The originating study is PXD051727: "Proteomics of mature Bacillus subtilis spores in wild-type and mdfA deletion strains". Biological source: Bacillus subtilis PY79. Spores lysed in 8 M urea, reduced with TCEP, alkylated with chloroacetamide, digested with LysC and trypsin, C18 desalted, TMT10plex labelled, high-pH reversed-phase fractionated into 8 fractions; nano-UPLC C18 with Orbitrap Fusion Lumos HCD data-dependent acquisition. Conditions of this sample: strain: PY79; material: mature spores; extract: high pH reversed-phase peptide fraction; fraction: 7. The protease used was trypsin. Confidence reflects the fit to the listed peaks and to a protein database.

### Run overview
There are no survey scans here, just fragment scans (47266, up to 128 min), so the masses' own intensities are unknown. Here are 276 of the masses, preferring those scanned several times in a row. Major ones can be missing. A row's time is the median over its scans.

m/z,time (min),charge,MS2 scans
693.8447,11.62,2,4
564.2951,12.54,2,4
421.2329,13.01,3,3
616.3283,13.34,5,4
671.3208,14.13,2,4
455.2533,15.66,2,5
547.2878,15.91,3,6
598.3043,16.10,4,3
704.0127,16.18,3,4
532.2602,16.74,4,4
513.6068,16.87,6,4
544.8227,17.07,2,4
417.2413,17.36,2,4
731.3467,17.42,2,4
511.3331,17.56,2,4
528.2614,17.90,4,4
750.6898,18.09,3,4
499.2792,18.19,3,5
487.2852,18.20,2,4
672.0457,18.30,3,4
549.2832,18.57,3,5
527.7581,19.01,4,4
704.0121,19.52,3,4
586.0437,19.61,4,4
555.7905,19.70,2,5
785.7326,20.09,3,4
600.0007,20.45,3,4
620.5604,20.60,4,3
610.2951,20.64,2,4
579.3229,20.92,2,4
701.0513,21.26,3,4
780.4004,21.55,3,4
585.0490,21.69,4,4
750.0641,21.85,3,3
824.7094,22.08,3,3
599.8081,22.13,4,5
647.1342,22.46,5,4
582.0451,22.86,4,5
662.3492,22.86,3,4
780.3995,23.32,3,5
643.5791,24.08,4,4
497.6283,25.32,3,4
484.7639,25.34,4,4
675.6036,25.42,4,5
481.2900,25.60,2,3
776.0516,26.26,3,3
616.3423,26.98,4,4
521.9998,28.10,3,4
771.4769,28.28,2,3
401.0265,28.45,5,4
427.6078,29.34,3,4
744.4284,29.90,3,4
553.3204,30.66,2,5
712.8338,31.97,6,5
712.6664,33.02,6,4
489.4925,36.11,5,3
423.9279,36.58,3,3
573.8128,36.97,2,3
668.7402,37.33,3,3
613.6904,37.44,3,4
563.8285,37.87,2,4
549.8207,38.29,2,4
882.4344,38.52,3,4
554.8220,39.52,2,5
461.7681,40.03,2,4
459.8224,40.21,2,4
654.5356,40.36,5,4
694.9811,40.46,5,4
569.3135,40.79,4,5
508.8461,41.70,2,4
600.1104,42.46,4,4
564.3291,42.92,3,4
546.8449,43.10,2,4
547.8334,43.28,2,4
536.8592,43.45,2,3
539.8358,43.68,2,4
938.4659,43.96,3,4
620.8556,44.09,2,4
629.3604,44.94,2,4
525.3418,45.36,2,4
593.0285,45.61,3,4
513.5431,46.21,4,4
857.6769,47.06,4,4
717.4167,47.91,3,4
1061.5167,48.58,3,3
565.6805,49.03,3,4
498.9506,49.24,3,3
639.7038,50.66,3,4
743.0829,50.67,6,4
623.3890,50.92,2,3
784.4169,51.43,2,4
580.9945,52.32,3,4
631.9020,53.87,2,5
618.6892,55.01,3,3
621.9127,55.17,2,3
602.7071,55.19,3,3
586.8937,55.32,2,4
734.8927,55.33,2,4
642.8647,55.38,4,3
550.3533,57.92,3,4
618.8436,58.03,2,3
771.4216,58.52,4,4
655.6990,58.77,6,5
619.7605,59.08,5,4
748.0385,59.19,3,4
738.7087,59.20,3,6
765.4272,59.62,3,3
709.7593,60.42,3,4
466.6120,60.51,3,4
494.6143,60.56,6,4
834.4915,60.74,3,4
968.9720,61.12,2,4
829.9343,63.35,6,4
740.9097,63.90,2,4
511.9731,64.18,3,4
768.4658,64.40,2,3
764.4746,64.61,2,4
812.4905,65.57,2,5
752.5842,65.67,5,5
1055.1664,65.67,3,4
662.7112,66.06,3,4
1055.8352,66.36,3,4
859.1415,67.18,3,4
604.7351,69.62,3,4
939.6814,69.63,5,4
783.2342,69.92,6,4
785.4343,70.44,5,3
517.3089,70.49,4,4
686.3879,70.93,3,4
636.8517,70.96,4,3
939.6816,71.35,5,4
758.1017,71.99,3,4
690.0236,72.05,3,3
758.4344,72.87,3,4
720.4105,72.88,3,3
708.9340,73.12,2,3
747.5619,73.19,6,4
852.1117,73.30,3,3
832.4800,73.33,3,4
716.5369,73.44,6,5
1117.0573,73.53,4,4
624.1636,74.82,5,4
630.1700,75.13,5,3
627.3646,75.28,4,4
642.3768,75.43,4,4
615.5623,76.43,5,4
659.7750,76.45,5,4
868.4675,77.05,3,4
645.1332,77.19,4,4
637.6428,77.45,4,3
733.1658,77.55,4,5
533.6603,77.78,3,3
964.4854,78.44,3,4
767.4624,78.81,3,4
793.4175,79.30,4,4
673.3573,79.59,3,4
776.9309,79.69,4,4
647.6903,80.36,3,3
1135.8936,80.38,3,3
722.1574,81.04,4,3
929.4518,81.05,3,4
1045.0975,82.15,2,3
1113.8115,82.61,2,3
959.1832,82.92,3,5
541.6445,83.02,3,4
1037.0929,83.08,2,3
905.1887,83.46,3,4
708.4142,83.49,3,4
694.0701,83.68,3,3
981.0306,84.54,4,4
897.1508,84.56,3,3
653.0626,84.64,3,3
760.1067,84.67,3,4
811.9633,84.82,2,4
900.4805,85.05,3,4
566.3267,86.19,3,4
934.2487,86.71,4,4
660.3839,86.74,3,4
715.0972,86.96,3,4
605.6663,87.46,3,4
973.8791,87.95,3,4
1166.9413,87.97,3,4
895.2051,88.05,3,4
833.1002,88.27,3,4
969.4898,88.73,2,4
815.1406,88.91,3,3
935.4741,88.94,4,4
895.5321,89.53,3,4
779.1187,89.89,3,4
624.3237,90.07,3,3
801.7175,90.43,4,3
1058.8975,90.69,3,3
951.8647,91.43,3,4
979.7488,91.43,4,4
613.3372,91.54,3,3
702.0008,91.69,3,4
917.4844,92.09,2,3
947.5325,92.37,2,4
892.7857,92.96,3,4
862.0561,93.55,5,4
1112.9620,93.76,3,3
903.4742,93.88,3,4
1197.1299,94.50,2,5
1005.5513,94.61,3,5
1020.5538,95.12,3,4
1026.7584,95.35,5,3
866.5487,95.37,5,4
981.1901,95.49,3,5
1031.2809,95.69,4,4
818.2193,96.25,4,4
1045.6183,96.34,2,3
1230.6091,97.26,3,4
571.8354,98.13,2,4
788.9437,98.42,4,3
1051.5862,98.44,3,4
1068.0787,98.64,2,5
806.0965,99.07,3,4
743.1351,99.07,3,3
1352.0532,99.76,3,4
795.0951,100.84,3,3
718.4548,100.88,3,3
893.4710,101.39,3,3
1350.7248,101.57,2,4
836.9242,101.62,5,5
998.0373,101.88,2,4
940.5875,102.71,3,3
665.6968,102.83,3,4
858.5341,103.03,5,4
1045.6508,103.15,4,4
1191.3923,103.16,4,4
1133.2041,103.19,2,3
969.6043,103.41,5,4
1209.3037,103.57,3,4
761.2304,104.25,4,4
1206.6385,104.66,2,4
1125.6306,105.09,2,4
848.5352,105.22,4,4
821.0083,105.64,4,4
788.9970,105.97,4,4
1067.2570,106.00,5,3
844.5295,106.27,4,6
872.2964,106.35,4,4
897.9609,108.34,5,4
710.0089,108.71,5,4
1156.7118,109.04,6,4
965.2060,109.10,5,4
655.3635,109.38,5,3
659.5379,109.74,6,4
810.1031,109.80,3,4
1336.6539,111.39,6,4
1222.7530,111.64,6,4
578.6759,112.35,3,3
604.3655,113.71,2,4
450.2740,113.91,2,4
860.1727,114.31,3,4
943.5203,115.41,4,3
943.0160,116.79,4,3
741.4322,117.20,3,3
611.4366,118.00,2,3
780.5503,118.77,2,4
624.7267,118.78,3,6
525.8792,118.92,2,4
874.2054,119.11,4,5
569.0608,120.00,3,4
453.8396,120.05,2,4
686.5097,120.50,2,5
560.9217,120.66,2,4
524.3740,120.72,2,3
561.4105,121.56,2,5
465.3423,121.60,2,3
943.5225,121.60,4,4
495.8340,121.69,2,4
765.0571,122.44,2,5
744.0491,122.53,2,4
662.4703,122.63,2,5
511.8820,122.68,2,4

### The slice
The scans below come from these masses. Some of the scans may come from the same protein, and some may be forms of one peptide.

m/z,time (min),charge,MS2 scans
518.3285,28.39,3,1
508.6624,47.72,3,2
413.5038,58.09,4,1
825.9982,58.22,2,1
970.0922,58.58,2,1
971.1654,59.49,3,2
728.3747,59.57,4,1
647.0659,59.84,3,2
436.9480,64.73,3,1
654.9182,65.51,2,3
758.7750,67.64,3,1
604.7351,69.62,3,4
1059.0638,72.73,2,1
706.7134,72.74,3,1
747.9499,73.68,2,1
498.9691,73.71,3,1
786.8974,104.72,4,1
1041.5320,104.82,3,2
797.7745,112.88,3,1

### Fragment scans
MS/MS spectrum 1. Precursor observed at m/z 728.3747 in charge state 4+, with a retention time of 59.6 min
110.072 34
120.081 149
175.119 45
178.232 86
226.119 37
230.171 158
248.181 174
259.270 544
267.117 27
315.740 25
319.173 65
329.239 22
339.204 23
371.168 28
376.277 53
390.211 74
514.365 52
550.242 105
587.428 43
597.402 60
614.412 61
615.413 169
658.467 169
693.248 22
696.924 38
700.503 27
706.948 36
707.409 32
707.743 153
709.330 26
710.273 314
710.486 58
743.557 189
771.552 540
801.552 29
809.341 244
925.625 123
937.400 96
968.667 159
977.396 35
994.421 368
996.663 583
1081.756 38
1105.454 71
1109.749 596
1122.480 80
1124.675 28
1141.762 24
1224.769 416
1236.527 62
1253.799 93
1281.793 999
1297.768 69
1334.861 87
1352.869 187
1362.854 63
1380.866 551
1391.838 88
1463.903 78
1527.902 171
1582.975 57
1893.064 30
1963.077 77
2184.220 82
Call: (tmt)-K(tmt)AIPGALN(deam)GVM(ox)FNQGQVC(cam)C(cam)AGSR
Certainty: high
Source protein: Putative aldehyde dehydrogenase DhaS (dhaS, O34660)
Fragment ions: 120.081 (imm. F), 175.119 (y1), 226.119 (int. PGA), 230.171 (whole tag), 319.173 (y3), 339.204 (int. AIPG), 390.211 (y4), 550.242 (y5), 587.428 (b1), 658.467 (b2), 693.248 (y6-NH3), 710.273 (y6), 743.557 (a3), 771.552 (b3), 809.341 (y7), 925.625 (b5), 937.400 (y8), 968.667 (a6), 977.396 (y9-NH3), 994.421 (y9), 996.663 (b6), 1081.756 (a7), 1105.454 (y10-NH3), 1109.749 (b7), 1122.480 (y10), 1224.769 (b8), 1236.527 (y11), 1253.799 (a9), 1281.793 (b9), 1352.869 (a10), 1362.854 (b10-H2O), 1380.866 (b10), 1463.903 (b11-CH4SO), 1527.902 (b11)

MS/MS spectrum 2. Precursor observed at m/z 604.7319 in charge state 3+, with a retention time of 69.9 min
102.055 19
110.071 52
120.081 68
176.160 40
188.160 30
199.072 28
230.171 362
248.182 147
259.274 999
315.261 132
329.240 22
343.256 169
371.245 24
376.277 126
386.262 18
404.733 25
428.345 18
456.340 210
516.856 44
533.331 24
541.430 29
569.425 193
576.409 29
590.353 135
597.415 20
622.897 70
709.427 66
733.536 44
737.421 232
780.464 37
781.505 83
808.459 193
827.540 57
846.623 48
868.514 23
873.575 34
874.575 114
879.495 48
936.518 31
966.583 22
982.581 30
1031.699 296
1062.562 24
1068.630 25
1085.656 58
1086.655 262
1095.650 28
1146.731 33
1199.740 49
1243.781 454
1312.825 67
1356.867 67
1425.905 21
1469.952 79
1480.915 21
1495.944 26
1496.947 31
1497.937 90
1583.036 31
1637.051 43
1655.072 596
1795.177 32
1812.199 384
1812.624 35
Call: (tmt)-ILLPDANLK(tmt)K(tmt)
Certainty: high
Source protein: Putative aldehyde dehydrogenase DhaS (dhaS, O34660)
Fragment ions: 230.171 (whole tag), 315.261 (a1), 343.256 (b1), 376.277 (y1), 428.345 (a2), 456.340 (b2), 541.430 (a3), 569.425 (b3), 733.536 (y2), 781.505 (b5), 846.623 (y3), 868.514 (int. PDANLK(tmt)), 966.583 (b7), 1031.699 (y5), 1146.731 (y6), 1243.781 (y7), 1356.867 (y8), 1469.952 (y9), 1812.199 (p)

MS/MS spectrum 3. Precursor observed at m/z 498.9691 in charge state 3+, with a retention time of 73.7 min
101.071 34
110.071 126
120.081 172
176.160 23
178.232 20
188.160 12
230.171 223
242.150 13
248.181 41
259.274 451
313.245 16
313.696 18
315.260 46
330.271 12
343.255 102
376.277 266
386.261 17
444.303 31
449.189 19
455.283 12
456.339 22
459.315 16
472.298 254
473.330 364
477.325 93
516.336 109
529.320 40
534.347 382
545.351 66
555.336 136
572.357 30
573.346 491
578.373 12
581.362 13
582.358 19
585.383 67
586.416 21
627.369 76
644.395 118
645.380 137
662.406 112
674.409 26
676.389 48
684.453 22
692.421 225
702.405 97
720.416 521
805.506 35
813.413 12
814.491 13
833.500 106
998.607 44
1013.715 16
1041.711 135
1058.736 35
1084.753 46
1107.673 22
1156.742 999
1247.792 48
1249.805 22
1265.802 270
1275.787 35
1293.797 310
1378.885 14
Call: (tmt)-LETFLQGTK(tmt)
Certainty: high
Source protein: Putative aldehyde dehydrogenase DhaS (dhaS, O34660)
Fragment ions: 101.071 (imm. Q), 120.081 (imm. F), 230.171 (whole tag), 242.150 (int. LQ), 315.260 (a1), 343.255 (b1), 376.277 (y1), 444.303 (a2), 459.315 (y2-H2O), 472.298 (b2), 477.325 (y2), 516.336 (y3-H2O), 534.347 (y3), 545.351 (a3), 555.336 (b3-H2O), 573.346 (b3), 644.395 (y4-H2O), 645.380 (y4-NH3), 662.406 (y4), 692.421 (a4), 702.405 (b4-H2O), 720.416 (b4), 805.506 (a5), 833.500 (b5)
Probable co-eluting peptide: (tmt)-LEIVK(tmt)DHLLPK(tmt) (4+), giving 473.330 (y2), 585.383 (b3), 586.416 (y3), 684.453 (b4), 1041.711 (b5), 1156.742 (b6), 1293.797 (b7)

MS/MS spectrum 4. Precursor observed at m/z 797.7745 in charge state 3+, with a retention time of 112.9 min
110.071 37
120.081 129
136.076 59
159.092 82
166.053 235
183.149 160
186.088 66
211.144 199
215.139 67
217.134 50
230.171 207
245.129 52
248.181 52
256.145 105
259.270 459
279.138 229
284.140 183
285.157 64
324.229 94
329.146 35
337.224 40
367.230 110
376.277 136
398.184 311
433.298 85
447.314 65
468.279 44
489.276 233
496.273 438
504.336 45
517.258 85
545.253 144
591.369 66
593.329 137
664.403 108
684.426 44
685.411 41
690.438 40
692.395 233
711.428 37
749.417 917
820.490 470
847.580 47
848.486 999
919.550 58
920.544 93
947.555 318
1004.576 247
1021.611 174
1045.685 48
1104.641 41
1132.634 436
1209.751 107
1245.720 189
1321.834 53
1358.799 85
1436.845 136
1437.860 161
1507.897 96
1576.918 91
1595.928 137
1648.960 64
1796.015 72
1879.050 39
Call: (tmt)-HEPVGVVGQIIPWNFPLLM(ox)
Certainty: high
Source protein: Putative aldehyde dehydrogenase DhaS (dhaS, O34660)
Fragment ions: 110.071 (imm. H), 120.081 (imm. F), 159.092 (imm. W), 166.053 (y1), 183.149 (int. IP-CO), 186.088 (int. GQ), 211.144 (int. IP), 215.139 (y2-CH4SO), 217.134 (int. FP-CO), 230.171 (whole tag), 245.129 (int. FP), 256.145 (int. PW-CO), 279.138 (y2), 284.140 (int. PW), 285.157 (int. VGQ), 324.229 (int. IIP), 367.230 (b1), 398.184 (int. PWN), 468.279 (a2), 489.276 (y4), 496.273 (b2), 545.253 (int. PWNF), 593.329 (b3), 664.403 (a4), 692.395 (b4), 749.417 (b5), 820.490 (a6), 848.486 (b6), 947.555 (b7), 1004.576 (b8), 1104.641 (b18-H2O++), 1132.634 (b9), 1245.720 (b10), 1358.799 (b11)

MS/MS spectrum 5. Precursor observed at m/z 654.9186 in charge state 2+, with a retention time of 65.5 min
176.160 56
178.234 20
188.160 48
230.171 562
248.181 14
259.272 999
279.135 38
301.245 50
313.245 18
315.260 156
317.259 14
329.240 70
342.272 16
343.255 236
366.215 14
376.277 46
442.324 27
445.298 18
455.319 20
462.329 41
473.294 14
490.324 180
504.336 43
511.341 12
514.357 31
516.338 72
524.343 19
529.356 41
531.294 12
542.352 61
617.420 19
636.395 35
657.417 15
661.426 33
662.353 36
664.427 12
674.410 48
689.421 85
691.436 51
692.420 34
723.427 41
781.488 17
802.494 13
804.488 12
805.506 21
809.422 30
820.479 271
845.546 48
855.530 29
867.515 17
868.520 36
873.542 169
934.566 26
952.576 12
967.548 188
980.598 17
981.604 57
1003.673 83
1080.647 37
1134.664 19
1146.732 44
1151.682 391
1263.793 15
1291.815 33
Call: (tmt)-VLSYIQK(tmt)
Certainty: fairly high
Source protein: Putative aldehyde dehydrogenase DhaS (dhaS, O34660)
Fragment ions: 230.171 (whole tag), 301.245 (a1), 329.240 (b1), 376.277 (y1), 442.324 (b2), 504.336 (y2), 511.341 (b3-H2O), 529.356 (b3), 617.420 (y3), 664.427 (a4), 674.410 (b4-H2O), 692.420 (b4), 805.506 (b5), 867.515 (y5), 980.598 (y6)

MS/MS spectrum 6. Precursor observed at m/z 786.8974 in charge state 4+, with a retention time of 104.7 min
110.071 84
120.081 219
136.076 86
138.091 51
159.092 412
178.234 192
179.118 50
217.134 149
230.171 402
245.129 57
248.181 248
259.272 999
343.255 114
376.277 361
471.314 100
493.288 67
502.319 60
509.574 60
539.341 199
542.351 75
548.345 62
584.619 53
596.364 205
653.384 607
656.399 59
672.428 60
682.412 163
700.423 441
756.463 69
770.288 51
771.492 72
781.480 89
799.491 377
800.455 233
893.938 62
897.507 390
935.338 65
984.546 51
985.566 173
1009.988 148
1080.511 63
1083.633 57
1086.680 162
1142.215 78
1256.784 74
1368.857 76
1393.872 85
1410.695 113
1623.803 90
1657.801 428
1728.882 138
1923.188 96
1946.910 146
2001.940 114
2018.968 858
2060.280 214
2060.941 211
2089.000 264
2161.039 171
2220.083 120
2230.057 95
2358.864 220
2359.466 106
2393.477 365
Call: (tmt)-LQAGTVWVNC(cam)YNVFDAASPFGGYK(tmt) and a sodium ion in place of a proton (+21.982 Da), position not fixed by the fragments
Certainty: fairly high
Source protein: Putative aldehyde dehydrogenase DhaS (dhaS, O34660)
Fragment ions: 120.081 (imm. F), 136.076 (imm. Y), 159.092 (imm. W), 217.134 (int. PF-CO), 230.171 (whole tag), 245.129 (int. PF), 343.255 (b1), 376.277 (y1), 471.314 (b2), 539.341 (y2), 542.351 (b3), 596.364 (y3), 653.384 (y4), 672.428 (a5), 682.412 (b5-H2O), 700.423 (b5), 771.492 (a6), 781.480 (b6-H2O), 799.491 (b6), 800.455 (y5), 893.938 (y14++), 897.507 (y6), 984.546 (y7), 985.566 (b7), 1080.511 (y17++), 1410.695 (y11), 1623.803 (y13), 1946.910 (y15), 2001.940 (b15-NH3), 2018.968 (b15), 2060.941 (y16), 2161.039 (b17), 2230.057 (b18-H2O)

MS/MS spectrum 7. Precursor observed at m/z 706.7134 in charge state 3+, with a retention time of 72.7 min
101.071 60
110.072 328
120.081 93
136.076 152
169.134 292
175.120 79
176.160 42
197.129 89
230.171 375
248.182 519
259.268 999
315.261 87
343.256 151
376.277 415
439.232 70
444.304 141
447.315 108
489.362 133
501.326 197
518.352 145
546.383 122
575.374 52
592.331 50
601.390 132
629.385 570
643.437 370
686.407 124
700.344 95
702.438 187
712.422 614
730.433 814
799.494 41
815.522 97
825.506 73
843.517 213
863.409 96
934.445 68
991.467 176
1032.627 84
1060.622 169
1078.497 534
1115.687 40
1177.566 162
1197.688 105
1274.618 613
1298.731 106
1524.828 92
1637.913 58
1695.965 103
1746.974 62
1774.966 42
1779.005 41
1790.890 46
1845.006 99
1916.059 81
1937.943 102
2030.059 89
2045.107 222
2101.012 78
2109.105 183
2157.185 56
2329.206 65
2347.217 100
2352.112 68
Call: (tmt)-ITGQTIPVSGAYFNYTR with an M+1 precursor
Certainty: high
Source protein: Putative aldehyde dehydrogenase DhaS (dhaS, O34660)
Fragment ions: 101.071 (imm. Q), 120.081 (imm. F), 136.076 (imm. Y), 169.134 (int. PV-CO), 175.120 (y1), 197.129 (int. PV), 230.171 (whole tag), 315.261 (a1), 343.256 (b1), 439.232 (y3), 444.304 (b2), 501.326 (b3), 601.390 (a4), 629.385 (b4), 700.344 (y5), 702.438 (a5), 712.422 (b5-H2O), 730.433 (b5), 815.522 (a6), 825.506 (b6-H2O), 843.517 (b6), 863.409 (y6), 934.445 (y7), 991.467 (y8), 1078.497 (y9), 1177.566 (y10), 1274.618 (y11)

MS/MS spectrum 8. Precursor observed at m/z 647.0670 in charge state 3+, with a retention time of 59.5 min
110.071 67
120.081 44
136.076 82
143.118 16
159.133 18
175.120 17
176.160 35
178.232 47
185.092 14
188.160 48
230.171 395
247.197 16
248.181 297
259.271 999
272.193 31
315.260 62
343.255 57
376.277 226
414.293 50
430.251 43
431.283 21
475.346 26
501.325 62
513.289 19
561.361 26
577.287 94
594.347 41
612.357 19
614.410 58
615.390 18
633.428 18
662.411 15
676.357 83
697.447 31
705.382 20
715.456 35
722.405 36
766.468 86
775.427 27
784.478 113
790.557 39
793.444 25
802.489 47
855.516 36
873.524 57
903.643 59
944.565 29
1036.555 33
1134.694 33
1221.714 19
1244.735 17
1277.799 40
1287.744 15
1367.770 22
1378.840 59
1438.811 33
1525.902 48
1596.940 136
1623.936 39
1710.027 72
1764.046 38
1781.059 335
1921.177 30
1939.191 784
Call: (tmt)-IAFTGSTEIGK(tmt)K(tmt)
Certainty: high
Source protein: Putative aldehyde dehydrogenase DhaS (dhaS, O34660)
Fragment ions: 120.081 (imm. F), 230.171 (whole tag), 315.260 (a1), 343.255 (b1), 376.277 (y1), 414.293 (b2), 561.361 (b3), 662.411 (b4), 790.557 (y3), 903.643 (y4), 1036.555 (b8), 1378.840 (y9), 1525.902 (y10), 1596.940 (y11), 1939.191 (p)

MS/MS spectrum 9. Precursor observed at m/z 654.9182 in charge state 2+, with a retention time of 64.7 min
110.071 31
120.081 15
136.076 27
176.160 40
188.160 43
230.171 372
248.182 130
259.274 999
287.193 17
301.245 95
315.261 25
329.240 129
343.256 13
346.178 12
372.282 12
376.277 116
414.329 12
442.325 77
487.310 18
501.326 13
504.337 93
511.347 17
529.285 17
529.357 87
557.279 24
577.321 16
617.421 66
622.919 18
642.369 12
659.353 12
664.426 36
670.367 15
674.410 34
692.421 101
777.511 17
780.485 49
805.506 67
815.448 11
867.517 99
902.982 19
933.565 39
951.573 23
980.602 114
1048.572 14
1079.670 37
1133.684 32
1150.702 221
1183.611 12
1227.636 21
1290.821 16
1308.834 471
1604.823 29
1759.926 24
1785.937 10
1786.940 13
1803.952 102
Same precursor as scan 5. Shared peaks include that scan's b3, b4, b5, y1, y2, y3, y5 and y6.
Call: (tmt)-VLSYIQK(tmt)
Certainty: high
Source protein: Putative aldehyde dehydrogenase DhaS (dhaS, O34660)
Fragment ions: 136.076 (imm. Y), 230.171 (whole tag), 301.245 (a1), 329.240 (b1), 376.277 (y1), 414.329 (a2), 442.325 (b2), 487.310 (y2-NH3), 504.337 (y2), 511.347 (b3-H2O), 529.357 (b3), 617.421 (y3), 664.426 (a4), 674.410 (b4-H2O), 692.421 (b4), 777.511 (a5), 780.485 (y4), 805.506 (b5), 867.517 (y5), 933.565 (b6), 980.602 (y6), 1308.834 (p)

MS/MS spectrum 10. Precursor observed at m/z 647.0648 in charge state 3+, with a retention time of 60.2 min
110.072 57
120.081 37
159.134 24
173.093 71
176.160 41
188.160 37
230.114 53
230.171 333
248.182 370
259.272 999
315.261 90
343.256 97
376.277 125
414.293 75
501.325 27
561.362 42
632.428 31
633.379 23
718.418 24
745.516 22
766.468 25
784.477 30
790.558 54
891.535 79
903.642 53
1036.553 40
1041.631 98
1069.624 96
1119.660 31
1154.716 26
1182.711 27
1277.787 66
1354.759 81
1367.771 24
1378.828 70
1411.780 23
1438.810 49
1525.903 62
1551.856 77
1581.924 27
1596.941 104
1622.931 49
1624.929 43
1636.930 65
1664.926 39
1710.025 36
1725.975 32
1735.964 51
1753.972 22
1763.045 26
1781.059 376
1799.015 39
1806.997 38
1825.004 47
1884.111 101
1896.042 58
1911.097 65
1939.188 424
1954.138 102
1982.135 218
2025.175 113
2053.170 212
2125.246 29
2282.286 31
The same precursor as scan 8. Recurring here: scan 8's b3, b8, y1, y3, y4, y9, y10 and y11.
Call: (tmt)-IAFTGSTEIGK(tmt)K(tmt)
Certainty: high
Source protein: Putative aldehyde dehydrogenase DhaS (dhaS, O34660)
Fragment ions: 120.081 (imm. F), 230.171 (whole tag), 315.261 (a1), 343.256 (b1), 376.277 (y1), 414.293 (b2), 561.362 (b3), 790.558 (y3), 903.642 (y4), 1036.553 (b8), 1277.787 (y8), 1378.828 (y9), 1525.903 (y10), 1596.941 (y11), 1939.188 (p)

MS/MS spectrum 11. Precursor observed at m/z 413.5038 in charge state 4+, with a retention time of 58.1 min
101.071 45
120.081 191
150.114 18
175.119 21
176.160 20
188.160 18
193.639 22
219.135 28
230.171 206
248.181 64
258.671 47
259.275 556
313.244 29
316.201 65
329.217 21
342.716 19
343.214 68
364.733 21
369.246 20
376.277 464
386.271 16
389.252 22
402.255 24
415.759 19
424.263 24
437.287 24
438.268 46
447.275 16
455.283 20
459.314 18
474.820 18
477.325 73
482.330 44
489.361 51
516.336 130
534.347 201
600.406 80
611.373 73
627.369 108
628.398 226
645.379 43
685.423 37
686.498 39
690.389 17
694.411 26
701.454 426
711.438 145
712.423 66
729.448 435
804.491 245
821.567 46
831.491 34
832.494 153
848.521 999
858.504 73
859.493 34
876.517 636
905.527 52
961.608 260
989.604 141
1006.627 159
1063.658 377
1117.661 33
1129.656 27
Against scan 3, the neutral mass is about 156.10 Da heavier. Shared peaks include that scan's y1, y2 and y3. Shifted by that mass: that scan's b2 to 628.398 (b3 here), b3 to 729.448 (b4 here), b4 to 876.517 (b5 here), b5 to 989.604 (b6 here).
Call: (tmt)-RLETFLQGTK(tmt)
Certainty: high
Source protein: Putative aldehyde dehydrogenase DhaS (dhaS, O34660)
Fragment ions: 101.071 (imm. Q), 120.081 (imm. F), 193.639 (b1++), 230.171 (whole tag), 258.671 (y3-H2O++), 376.277 (y1), 386.271 (b1), 459.314 (y2-H2O), 477.325 (y2), 482.330 (b2-NH3), 516.336 (y3-H2O), 534.347 (y3), 600.406 (a3), 611.373 (b3-NH3), 628.398 (b3), 645.379 (y4-NH3), 701.454 (a4), 711.438 (b4-H2O), 712.423 (b4-NH3), 729.448 (b4), 848.521 (a5), 858.504 (b5-H2O), 859.493 (b5-NH3), 876.517 (b5), 905.527 (y6-NH3), 961.608 (a6), 989.604 (b6), 1117.661 (b7)

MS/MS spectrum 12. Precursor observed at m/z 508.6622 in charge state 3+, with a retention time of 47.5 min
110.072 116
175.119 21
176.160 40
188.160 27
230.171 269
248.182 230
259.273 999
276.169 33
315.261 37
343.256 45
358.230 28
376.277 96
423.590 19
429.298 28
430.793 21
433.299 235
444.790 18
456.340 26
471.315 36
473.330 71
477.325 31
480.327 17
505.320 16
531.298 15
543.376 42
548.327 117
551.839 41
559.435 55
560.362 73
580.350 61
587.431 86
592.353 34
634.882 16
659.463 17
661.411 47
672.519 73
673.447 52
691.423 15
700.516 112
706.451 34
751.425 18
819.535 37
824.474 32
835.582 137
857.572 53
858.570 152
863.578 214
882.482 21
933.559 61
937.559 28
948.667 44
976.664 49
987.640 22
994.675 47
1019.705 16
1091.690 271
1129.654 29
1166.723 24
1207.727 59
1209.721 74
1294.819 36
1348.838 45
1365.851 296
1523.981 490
Call: (tmt)-K(tmt)LYIDGK(tmt)
Certainty: high
Source protein: Putative aldehyde dehydrogenase DhaS (dhaS, O34660)
Fragment ions: 230.171 (whole tag), 376.277 (y1), 433.299 (y2), 480.327 (b4-NH3++), 531.298 (y3-NH3), 548.327 (y3), 559.435 (a1), 587.431 (b1), 661.411 (y4), 672.519 (a2), 700.516 (b2), 824.474 (y5), 835.582 (a3), 863.578 (b3), 937.559 (y6), 948.667 (a4), 976.664 (b4), 1091.690 (b5), 1523.981 (p)

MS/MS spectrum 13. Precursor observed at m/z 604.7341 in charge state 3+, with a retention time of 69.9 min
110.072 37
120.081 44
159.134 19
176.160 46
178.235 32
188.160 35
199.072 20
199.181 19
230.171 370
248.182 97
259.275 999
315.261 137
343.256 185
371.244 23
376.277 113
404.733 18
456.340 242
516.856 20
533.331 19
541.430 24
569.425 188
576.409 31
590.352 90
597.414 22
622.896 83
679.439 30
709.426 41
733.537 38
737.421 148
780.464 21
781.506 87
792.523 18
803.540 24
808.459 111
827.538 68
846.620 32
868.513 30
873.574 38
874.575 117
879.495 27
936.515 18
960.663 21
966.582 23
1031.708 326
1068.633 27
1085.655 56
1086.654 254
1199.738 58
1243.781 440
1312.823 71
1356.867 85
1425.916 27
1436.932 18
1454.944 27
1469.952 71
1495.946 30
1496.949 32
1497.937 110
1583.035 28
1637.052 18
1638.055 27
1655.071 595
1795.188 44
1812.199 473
Same precursor as scan 2 and at about the same time. The peaks in common include that scan's b7, y1, y2, y3, y5, y7, y8 and y9.
Call: (tmt)-ILLPDANLK(tmt)K(tmt)
Certainty: high
Source protein: Putative aldehyde dehydrogenase DhaS (dhaS, O34660)
Fragment ions: 230.171 (whole tag), 315.261 (a1), 343.256 (b1), 376.277 (y1), 456.340 (b2), 541.430 (a3), 569.425 (b3), 733.537 (y2), 781.506 (b5), 846.620 (y3), 868.513 (int. PDANLK(tmt)), 960.663 (y4), 966.582 (b7), 1031.708 (y5), 1243.781 (y7), 1356.867 (y8), 1436.932 (b9), 1469.952 (y9), 1812.199 (p)

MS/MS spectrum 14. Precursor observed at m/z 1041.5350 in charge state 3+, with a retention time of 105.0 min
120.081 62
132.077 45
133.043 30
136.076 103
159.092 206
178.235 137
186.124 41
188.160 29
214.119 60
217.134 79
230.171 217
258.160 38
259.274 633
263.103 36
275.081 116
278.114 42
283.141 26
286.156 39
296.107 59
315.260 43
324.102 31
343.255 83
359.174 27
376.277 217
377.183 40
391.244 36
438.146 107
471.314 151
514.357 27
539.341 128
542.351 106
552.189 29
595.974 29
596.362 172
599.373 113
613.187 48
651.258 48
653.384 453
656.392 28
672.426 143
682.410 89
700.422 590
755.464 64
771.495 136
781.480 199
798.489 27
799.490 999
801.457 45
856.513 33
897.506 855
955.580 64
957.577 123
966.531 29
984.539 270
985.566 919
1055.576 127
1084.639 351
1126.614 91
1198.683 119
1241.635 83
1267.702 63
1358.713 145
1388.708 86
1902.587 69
Compared with scan 6, the neutral mass is about 21.98 Da lighter. Recurring here: that scan's b6, b7, y1, y2, y3, y4, y6 and y7. Moved by the same mass: scan 6's y11 to 1388.708.
Call: (tmt)-LQAGTVWVNC(cam)YNVFDAASPFGGYK(tmt)
Certainty: high
Source protein: Putative aldehyde dehydrogenase DhaS (dhaS, O34660)
Fragment ions: 120.081 (imm. F), 133.043 (imm. C(cam)), 136.076 (imm. Y), 159.092 (imm. W), 186.124 (int. VN-CO), 214.119 (int. VN), 230.171 (whole tag), 258.160 (int. VW-CO), 263.103 (int. FD), 275.081 (int. NC(cam)), 278.114 (int. YN), 286.156 (int. VW), 296.107 (int. C(cam)Y-CO), 315.260 (a1), 324.102 (int. C(cam)Y), 343.255 (b1), 359.174 (int. PFGG), 376.277 (y1), 377.183 (int. YNV), 438.146 (int. NC(cam)Y), 471.314 (b2), 514.357 (a3), 539.341 (y2), 542.351 (b3), 552.189 (int. NC(cam)YN), 596.362 (y3), 599.373 (b4), 653.384 (y4), 672.426 (a5), 682.410 (b5-H2O), 700.422 (b5), 771.495 (a6), 781.480 (b6-H2O), 799.490 (b6), 897.506 (y6), 957.577 (a7), 966.531 (y7-H2O), 984.539 (y7), 985.566 (b7), 1055.576 (y8), 1084.639 (b8), 1126.614 (y9), 1198.683 (b9), 1241.635 (y10), 1358.713 (b10), 1388.708 (y11)

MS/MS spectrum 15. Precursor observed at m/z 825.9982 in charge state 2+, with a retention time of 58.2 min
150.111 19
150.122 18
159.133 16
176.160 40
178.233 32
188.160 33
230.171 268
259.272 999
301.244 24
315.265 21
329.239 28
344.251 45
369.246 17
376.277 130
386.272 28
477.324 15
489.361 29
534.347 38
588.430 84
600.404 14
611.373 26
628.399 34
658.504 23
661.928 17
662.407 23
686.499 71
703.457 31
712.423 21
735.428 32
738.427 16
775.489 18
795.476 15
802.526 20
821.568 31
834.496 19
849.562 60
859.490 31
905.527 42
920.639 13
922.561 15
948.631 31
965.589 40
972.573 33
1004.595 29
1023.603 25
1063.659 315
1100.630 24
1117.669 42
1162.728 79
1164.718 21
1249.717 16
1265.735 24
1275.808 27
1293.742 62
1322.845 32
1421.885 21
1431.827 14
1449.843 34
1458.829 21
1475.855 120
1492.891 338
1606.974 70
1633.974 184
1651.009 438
The same neutral mass as scan 11, in a different charge state and at about the same time. Recurring here: scan 11's b1, b3, b7, y1, y2 and y3.
Call: (tmt)-RLETFLQGTK(tmt)
Certainty: fairly high
Source protein: Putative aldehyde dehydrogenase DhaS (dhaS, O34660)
Fragment ions: 230.171 (whole tag), 376.277 (y1), 386.272 (b1), 477.324 (y2), 534.347 (y3), 600.404 (a3), 611.373 (b3-NH3), 628.399 (b3), 662.407 (y4), 712.423 (b4-NH3), 775.489 (y5), 859.490 (b5-NH3), 905.527 (y6-NH3), 922.561 (y6), 972.573 (b6-NH3), 1023.603 (y7), 1100.630 (b7-NH3), 1117.669 (b7), 1265.735 (y9), 1651.009 (p)

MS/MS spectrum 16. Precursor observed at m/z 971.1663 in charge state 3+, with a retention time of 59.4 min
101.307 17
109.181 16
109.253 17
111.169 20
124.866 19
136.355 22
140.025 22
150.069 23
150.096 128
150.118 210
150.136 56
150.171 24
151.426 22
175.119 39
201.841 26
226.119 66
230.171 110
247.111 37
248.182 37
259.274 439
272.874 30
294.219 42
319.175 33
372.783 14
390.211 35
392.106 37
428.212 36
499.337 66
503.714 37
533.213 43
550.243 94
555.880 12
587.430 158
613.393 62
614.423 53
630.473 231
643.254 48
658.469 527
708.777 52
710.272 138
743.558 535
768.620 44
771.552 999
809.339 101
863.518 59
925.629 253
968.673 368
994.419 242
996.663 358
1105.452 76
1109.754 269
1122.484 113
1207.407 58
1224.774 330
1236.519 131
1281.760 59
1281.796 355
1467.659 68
Call: (tmt)-K(tmt)AIPGALN(deam)GVM(ox)FNQGQVC(cam)C(cam)AGSR with an M+1 precursor
Certainty: fairly high
Source protein: Putative aldehyde dehydrogenase DhaS (dhaS, O34660)
Fragment ions: 175.119 (y1), 226.119 (int. PGA), 230.171 (whole tag), 247.111 (int. VM(ox)), 294.219 (b1++), 319.175 (y3), 390.211 (y4), 392.106 (int. C(cam)C(cam)A), 533.213 (y5-NH3), 550.243 (y5), 587.430 (b1), 630.473 (a2), 658.469 (b2), 710.272 (y6), 743.558 (a3), 771.552 (b3), 809.339 (y7), 925.629 (b5), 968.673 (a6), 994.419 (y9), 996.663 (b6), 1105.452 (y10-NH3), 1109.754 (b7), 1122.484 (y10), 1224.774 (b8), 1236.519 (y11), 1281.796 (b9)

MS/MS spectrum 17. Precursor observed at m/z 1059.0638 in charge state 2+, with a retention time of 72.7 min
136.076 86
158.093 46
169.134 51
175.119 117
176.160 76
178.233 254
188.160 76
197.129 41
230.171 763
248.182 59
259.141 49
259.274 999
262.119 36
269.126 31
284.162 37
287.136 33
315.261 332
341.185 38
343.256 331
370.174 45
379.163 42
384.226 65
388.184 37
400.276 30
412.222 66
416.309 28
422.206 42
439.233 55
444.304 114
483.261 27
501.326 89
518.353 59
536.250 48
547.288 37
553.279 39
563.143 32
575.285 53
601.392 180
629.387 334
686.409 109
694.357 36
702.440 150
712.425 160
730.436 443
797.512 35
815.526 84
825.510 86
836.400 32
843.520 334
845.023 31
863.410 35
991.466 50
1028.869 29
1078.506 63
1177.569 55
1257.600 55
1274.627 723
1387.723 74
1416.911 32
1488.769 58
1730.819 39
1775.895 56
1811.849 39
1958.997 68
Call: (tmt)-ITGQTIPVSGAYFNYTR
Certainty: high
Source protein: Putative aldehyde dehydrogenase DhaS (dhaS, O34660)
Fragment ions: 136.076 (imm. Y), 158.093 (y1-NH3), 169.134 (int. PV-CO), 175.119 (y1), 197.129 (int. PV), 230.171 (whole tag), 259.141 (y2-NH3), 262.119 (int. FN), 269.126 (int. TGQ-H2O), 284.162 (int. PVS), 287.136 (int. TGQ), 315.261 (a1), 341.185 (int. PVSG), 343.256 (b1), 379.163 (int. NYT), 388.184 (int. TGQT), 412.222 (int. PVSGA), 416.309 (a2), 422.206 (y3-NH3), 439.233 (y3), 444.304 (b2), 501.326 (b3), 536.250 (y4-NH3), 553.279 (y4), 575.285 (int. PVSGAY), 601.392 (a4), 629.387 (b4), 694.357 (y12++), 702.440 (a5), 712.425 (b5-H2O), 730.436 (b5), 815.526 (a6), 825.510 (b6-H2O), 843.520 (b6), 863.410 (y6), 991.466 (y8), 1078.506 (y9), 1177.569 (y10), 1257.600 (y11-NH3), 1274.627 (y11), 1387.723 (y12), 1488.769 (y13)

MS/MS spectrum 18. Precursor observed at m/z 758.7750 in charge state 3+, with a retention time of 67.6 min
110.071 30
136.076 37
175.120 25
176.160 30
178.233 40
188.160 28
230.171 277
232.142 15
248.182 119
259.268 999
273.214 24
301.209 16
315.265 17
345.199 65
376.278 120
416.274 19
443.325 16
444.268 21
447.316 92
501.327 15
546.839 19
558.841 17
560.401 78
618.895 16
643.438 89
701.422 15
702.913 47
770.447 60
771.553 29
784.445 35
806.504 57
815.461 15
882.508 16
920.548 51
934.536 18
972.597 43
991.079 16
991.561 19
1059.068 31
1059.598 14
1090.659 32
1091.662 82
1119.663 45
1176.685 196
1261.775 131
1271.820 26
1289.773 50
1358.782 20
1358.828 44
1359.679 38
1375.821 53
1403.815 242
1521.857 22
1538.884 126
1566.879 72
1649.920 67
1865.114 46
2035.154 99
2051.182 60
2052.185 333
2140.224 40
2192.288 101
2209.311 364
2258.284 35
Call: not identified

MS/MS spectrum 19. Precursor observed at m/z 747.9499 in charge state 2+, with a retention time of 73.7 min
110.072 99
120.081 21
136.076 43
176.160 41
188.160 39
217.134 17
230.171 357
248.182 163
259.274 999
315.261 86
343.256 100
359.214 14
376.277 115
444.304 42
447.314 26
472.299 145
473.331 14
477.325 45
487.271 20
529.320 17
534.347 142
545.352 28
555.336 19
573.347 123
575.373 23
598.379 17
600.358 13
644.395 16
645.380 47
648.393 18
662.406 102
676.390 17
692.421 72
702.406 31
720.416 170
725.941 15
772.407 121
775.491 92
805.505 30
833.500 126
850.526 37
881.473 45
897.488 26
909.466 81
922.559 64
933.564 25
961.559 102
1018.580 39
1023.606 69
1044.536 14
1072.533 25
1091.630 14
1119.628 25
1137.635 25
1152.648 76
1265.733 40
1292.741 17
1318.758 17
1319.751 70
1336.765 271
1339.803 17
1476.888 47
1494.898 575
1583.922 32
Same neutral mass as scan 3, in a different charge state and at about the same time. Shared peaks include scan 3's b2, b3, b4, b5, y1, y2, y3 and y4.
Call: (tmt)-LETFLQGTK(tmt)
Certainty: high
Source protein: Putative aldehyde dehydrogenase DhaS (dhaS, O34660)
Fragment ions: 120.081 (imm. F), 230.171 (whole tag), 315.261 (a1), 343.256 (b1), 376.277 (y1), 444.304 (a2), 472.299 (b2), 477.325 (y2), 534.347 (y3), 545.352 (a3), 555.336 (b3-H2O), 573.347 (b3), 644.395 (y4-H2O), 645.380 (y4-NH3), 662.406 (y4), 692.421 (a4), 702.406 (b4-H2O), 720.416 (b4), 775.491 (y5), 805.505 (a5), 833.500 (b5), 922.559 (y6), 933.564 (a6), 961.559 (b6), 1018.580 (b7), 1023.606 (y7), 1091.630 (a8), 1119.628 (b8), 1152.648 (y8), 1494.898 (p)

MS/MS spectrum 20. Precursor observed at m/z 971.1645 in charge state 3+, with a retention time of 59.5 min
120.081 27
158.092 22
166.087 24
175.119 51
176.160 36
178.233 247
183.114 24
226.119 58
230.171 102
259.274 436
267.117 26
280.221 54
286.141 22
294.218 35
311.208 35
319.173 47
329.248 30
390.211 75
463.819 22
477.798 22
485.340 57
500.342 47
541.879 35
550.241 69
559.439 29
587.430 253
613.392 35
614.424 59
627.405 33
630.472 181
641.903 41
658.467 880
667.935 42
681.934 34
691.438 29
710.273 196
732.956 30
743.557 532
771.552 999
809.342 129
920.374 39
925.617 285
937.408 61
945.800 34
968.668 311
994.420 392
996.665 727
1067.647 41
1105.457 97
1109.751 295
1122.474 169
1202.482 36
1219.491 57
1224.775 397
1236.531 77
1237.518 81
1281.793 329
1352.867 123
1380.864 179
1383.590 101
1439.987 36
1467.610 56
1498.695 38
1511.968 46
Call: (tmt)-K(tmt)AIPGALN(deam)GVM(ox)FNQGQVC(cam)C(cam)AGSR with an M+1 precursor
Certainty: fairly high
Source protein: Putative aldehyde dehydrogenase DhaS (dhaS, O34660)
Fragment ions: 120.081 (imm. F), 158.092 (y1-NH3), 175.119 (y1), 226.119 (int. PGA), 230.171 (whole tag), 286.141 (int. LN(deam)G), 294.218 (b1++), 319.173 (y3), 390.211 (y4), 550.241 (y5), 559.439 (a1), 587.430 (b1), 630.472 (a2), 658.467 (b2), 681.934 (b10-H2O++), 710.273 (y6), 743.557 (a3), 771.552 (b3), 809.342 (y7), 920.374 (y8-NH3), 937.408 (y8), 968.668 (a6), 994.420 (y9), 996.665 (b6), 1105.457 (y10-NH3), 1109.751 (b7), 1122.474 (y10), 1219.491 (y11-NH3), 1224.775 (b8), 1236.531 (y11), 1281.793 (b9), 1352.867 (a10), 1380.864 (b10), 1383.590 (y12)

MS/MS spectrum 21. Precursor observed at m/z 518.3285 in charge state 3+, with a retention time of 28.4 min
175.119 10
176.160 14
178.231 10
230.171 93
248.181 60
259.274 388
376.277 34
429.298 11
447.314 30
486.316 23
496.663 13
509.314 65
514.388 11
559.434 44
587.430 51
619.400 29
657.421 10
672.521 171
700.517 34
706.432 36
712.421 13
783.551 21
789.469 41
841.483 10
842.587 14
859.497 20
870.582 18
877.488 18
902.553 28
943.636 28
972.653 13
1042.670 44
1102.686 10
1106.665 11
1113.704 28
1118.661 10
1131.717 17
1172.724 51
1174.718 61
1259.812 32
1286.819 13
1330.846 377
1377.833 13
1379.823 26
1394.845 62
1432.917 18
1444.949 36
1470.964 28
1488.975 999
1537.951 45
Call: (tmt)-K(tmt)IM(ox)STAAK(tmt)
Certainty: high
Source protein: Putative aldehyde dehydrogenase DhaS (dhaS, O34660)
Fragment ions: 230.171 (whole tag), 376.277 (y1), 447.314 (y2), 509.314 (b5-H2O++), 559.434 (a1), 587.430 (b1), 619.400 (y4), 672.521 (a2), 700.517 (b2), 706.432 (y5), 783.551 (b3-CH4SO), 789.469 (y6-CH4SO), 870.582 (b4-CH4SO), 902.553 (y7-CH4SO), 1042.670 (b6-CH4SO), 1106.665 (b6), 1113.704 (b7-CH4SO)

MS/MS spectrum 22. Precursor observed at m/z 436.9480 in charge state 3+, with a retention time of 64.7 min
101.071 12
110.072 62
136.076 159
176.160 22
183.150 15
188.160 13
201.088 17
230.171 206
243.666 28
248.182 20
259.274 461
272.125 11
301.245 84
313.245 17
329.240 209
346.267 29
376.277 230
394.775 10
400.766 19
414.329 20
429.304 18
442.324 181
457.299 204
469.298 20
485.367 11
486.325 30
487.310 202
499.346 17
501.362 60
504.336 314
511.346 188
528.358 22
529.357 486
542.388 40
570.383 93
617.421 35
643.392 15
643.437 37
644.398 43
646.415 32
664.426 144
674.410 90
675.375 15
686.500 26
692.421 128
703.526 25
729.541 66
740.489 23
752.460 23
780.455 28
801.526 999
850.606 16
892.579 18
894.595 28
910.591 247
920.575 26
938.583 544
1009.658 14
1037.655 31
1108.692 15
The same neutral mass as scan 9, in a different charge state and at about the same time. Recurring here: that scan's b1, b2, b3, b4, y1, y2 and y3.
Call: (tmt)-VLSYIQK(tmt)
Certainty: high
Source protein: Putative aldehyde dehydrogenase DhaS (dhaS, O34660)
Fragment ions: 101.071 (imm. Q), 136.076 (imm. Y), 230.171 (whole tag), 301.245 (a1), 329.240 (b1), 376.277 (y1), 414.329 (a2), 442.324 (b2), 486.325 (y2-H2O), 487.310 (y2-NH3), 501.362 (a3), 504.336 (y2), 511.346 (b3-H2O), 529.357 (b3), 617.421 (y3), 664.426 (a4), 674.410 (b4-H2O), 692.421 (b4)

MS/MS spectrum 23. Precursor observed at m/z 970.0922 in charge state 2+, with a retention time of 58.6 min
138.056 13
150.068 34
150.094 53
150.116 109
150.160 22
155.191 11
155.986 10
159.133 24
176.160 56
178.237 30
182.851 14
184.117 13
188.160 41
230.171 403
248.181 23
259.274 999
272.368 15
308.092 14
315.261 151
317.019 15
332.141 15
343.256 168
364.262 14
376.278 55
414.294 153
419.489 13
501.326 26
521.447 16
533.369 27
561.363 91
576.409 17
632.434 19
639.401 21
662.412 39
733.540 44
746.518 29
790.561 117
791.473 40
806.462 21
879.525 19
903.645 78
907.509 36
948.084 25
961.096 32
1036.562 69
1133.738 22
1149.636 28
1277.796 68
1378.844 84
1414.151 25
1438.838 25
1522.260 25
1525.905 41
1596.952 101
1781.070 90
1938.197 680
Same neutral mass as scan 10, in a different charge state, but 2 min earlier. The peaks in common include scan 10's b8, y1, y3, y4, y8, y9, y10 and y11.
Call: (tmt)-IAFTGSTEIGK(tmt)K(tmt)
Certainty: high
Source protein: Putative aldehyde dehydrogenase DhaS (dhaS, O34660)
Fragment ions: 230.171 (whole tag), 315.261 (a1), 343.256 (b1), 376.278 (y1), 414.294 (b2), 533.369 (a3), 561.363 (b3), 639.401 (y8++), 662.412 (b4), 733.540 (y2), 790.561 (y3), 806.462 (b6), 879.525 (a7), 903.645 (y4), 907.509 (b7), 961.096 (p-H2O++), 1036.562 (b8), 1133.738 (y6), 1149.636 (b9), 1277.796 (y8), 1378.844 (y9), 1525.905 (y10), 1596.952 (y11)

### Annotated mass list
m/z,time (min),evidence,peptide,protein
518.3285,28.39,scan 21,(tmt)-K(tmt)IM(ox)STAAK(tmt),dhaS
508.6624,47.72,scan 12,(tmt)-K(tmt)LYIDGK(tmt),dhaS
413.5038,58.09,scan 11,(tmt)-RLETFLQGTK(tmt),dhaS
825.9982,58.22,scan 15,(tmt)-RLETFLQGTK(tmt),dhaS
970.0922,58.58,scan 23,(tmt)-IAFTGSTEIGK(tmt)K(tmt),dhaS
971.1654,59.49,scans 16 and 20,(tmt)-K(tmt)AIPGALN(deam)GVM(ox)FNQGQVC(cam)C(cam)AGSR with an M+1 precursor,dhaS
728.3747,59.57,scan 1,(tmt)-K(tmt)AIPGALN(deam)GVM(ox)FNQGQVC(cam)C(cam)AGSR,dhaS
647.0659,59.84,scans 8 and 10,(tmt)-IAFTGSTEIGK(tmt)K(tmt),dhaS
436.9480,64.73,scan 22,(tmt)-VLSYIQK(tmt),dhaS
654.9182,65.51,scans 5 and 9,(tmt)-VLSYIQK(tmt),dhaS
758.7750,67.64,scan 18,not assigned,-
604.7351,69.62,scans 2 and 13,(tmt)-ILLPDANLK(tmt)K(tmt),dhaS
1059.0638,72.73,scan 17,(tmt)-ITGQTIPVSGAYFNYTR,dhaS
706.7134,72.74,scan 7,(tmt)-ITGQTIPVSGAYFNYTR with an M+1 precursor,dhaS
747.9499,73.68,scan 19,(tmt)-LETFLQGTK(tmt),dhaS
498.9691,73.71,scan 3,(tmt)-LETFLQGTK(tmt),dhaS
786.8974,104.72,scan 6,(tmt)-LQAGTVWVNC(cam)YNVFDAASPFGGYK(tmt) with a sodium ion in place of a proton (+21.982 Da); the site is not settled,dhaS
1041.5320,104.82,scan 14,(tmt)-LQAGTVWVNC(cam)YNVFDAASPFGGYK(tmt),dhaS
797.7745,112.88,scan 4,(tmt)-HEPVGVVGQIIPWNFPLLM(ox),dhaS

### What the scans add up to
- Scans 1, 2, 3, 4, 5, 6, 7, 8, 9, 10, 11, 12, 13, 14, 15, 16, 17, 19, 20, 21, 22 and 23: 11 peptides of Putative aldehyde dehydrogenase DhaS (dhaS, O34660). These scans cover residues 11-27, 138-173, 240-258, 274-305, 351-357 and 444-467 of its 495 residues.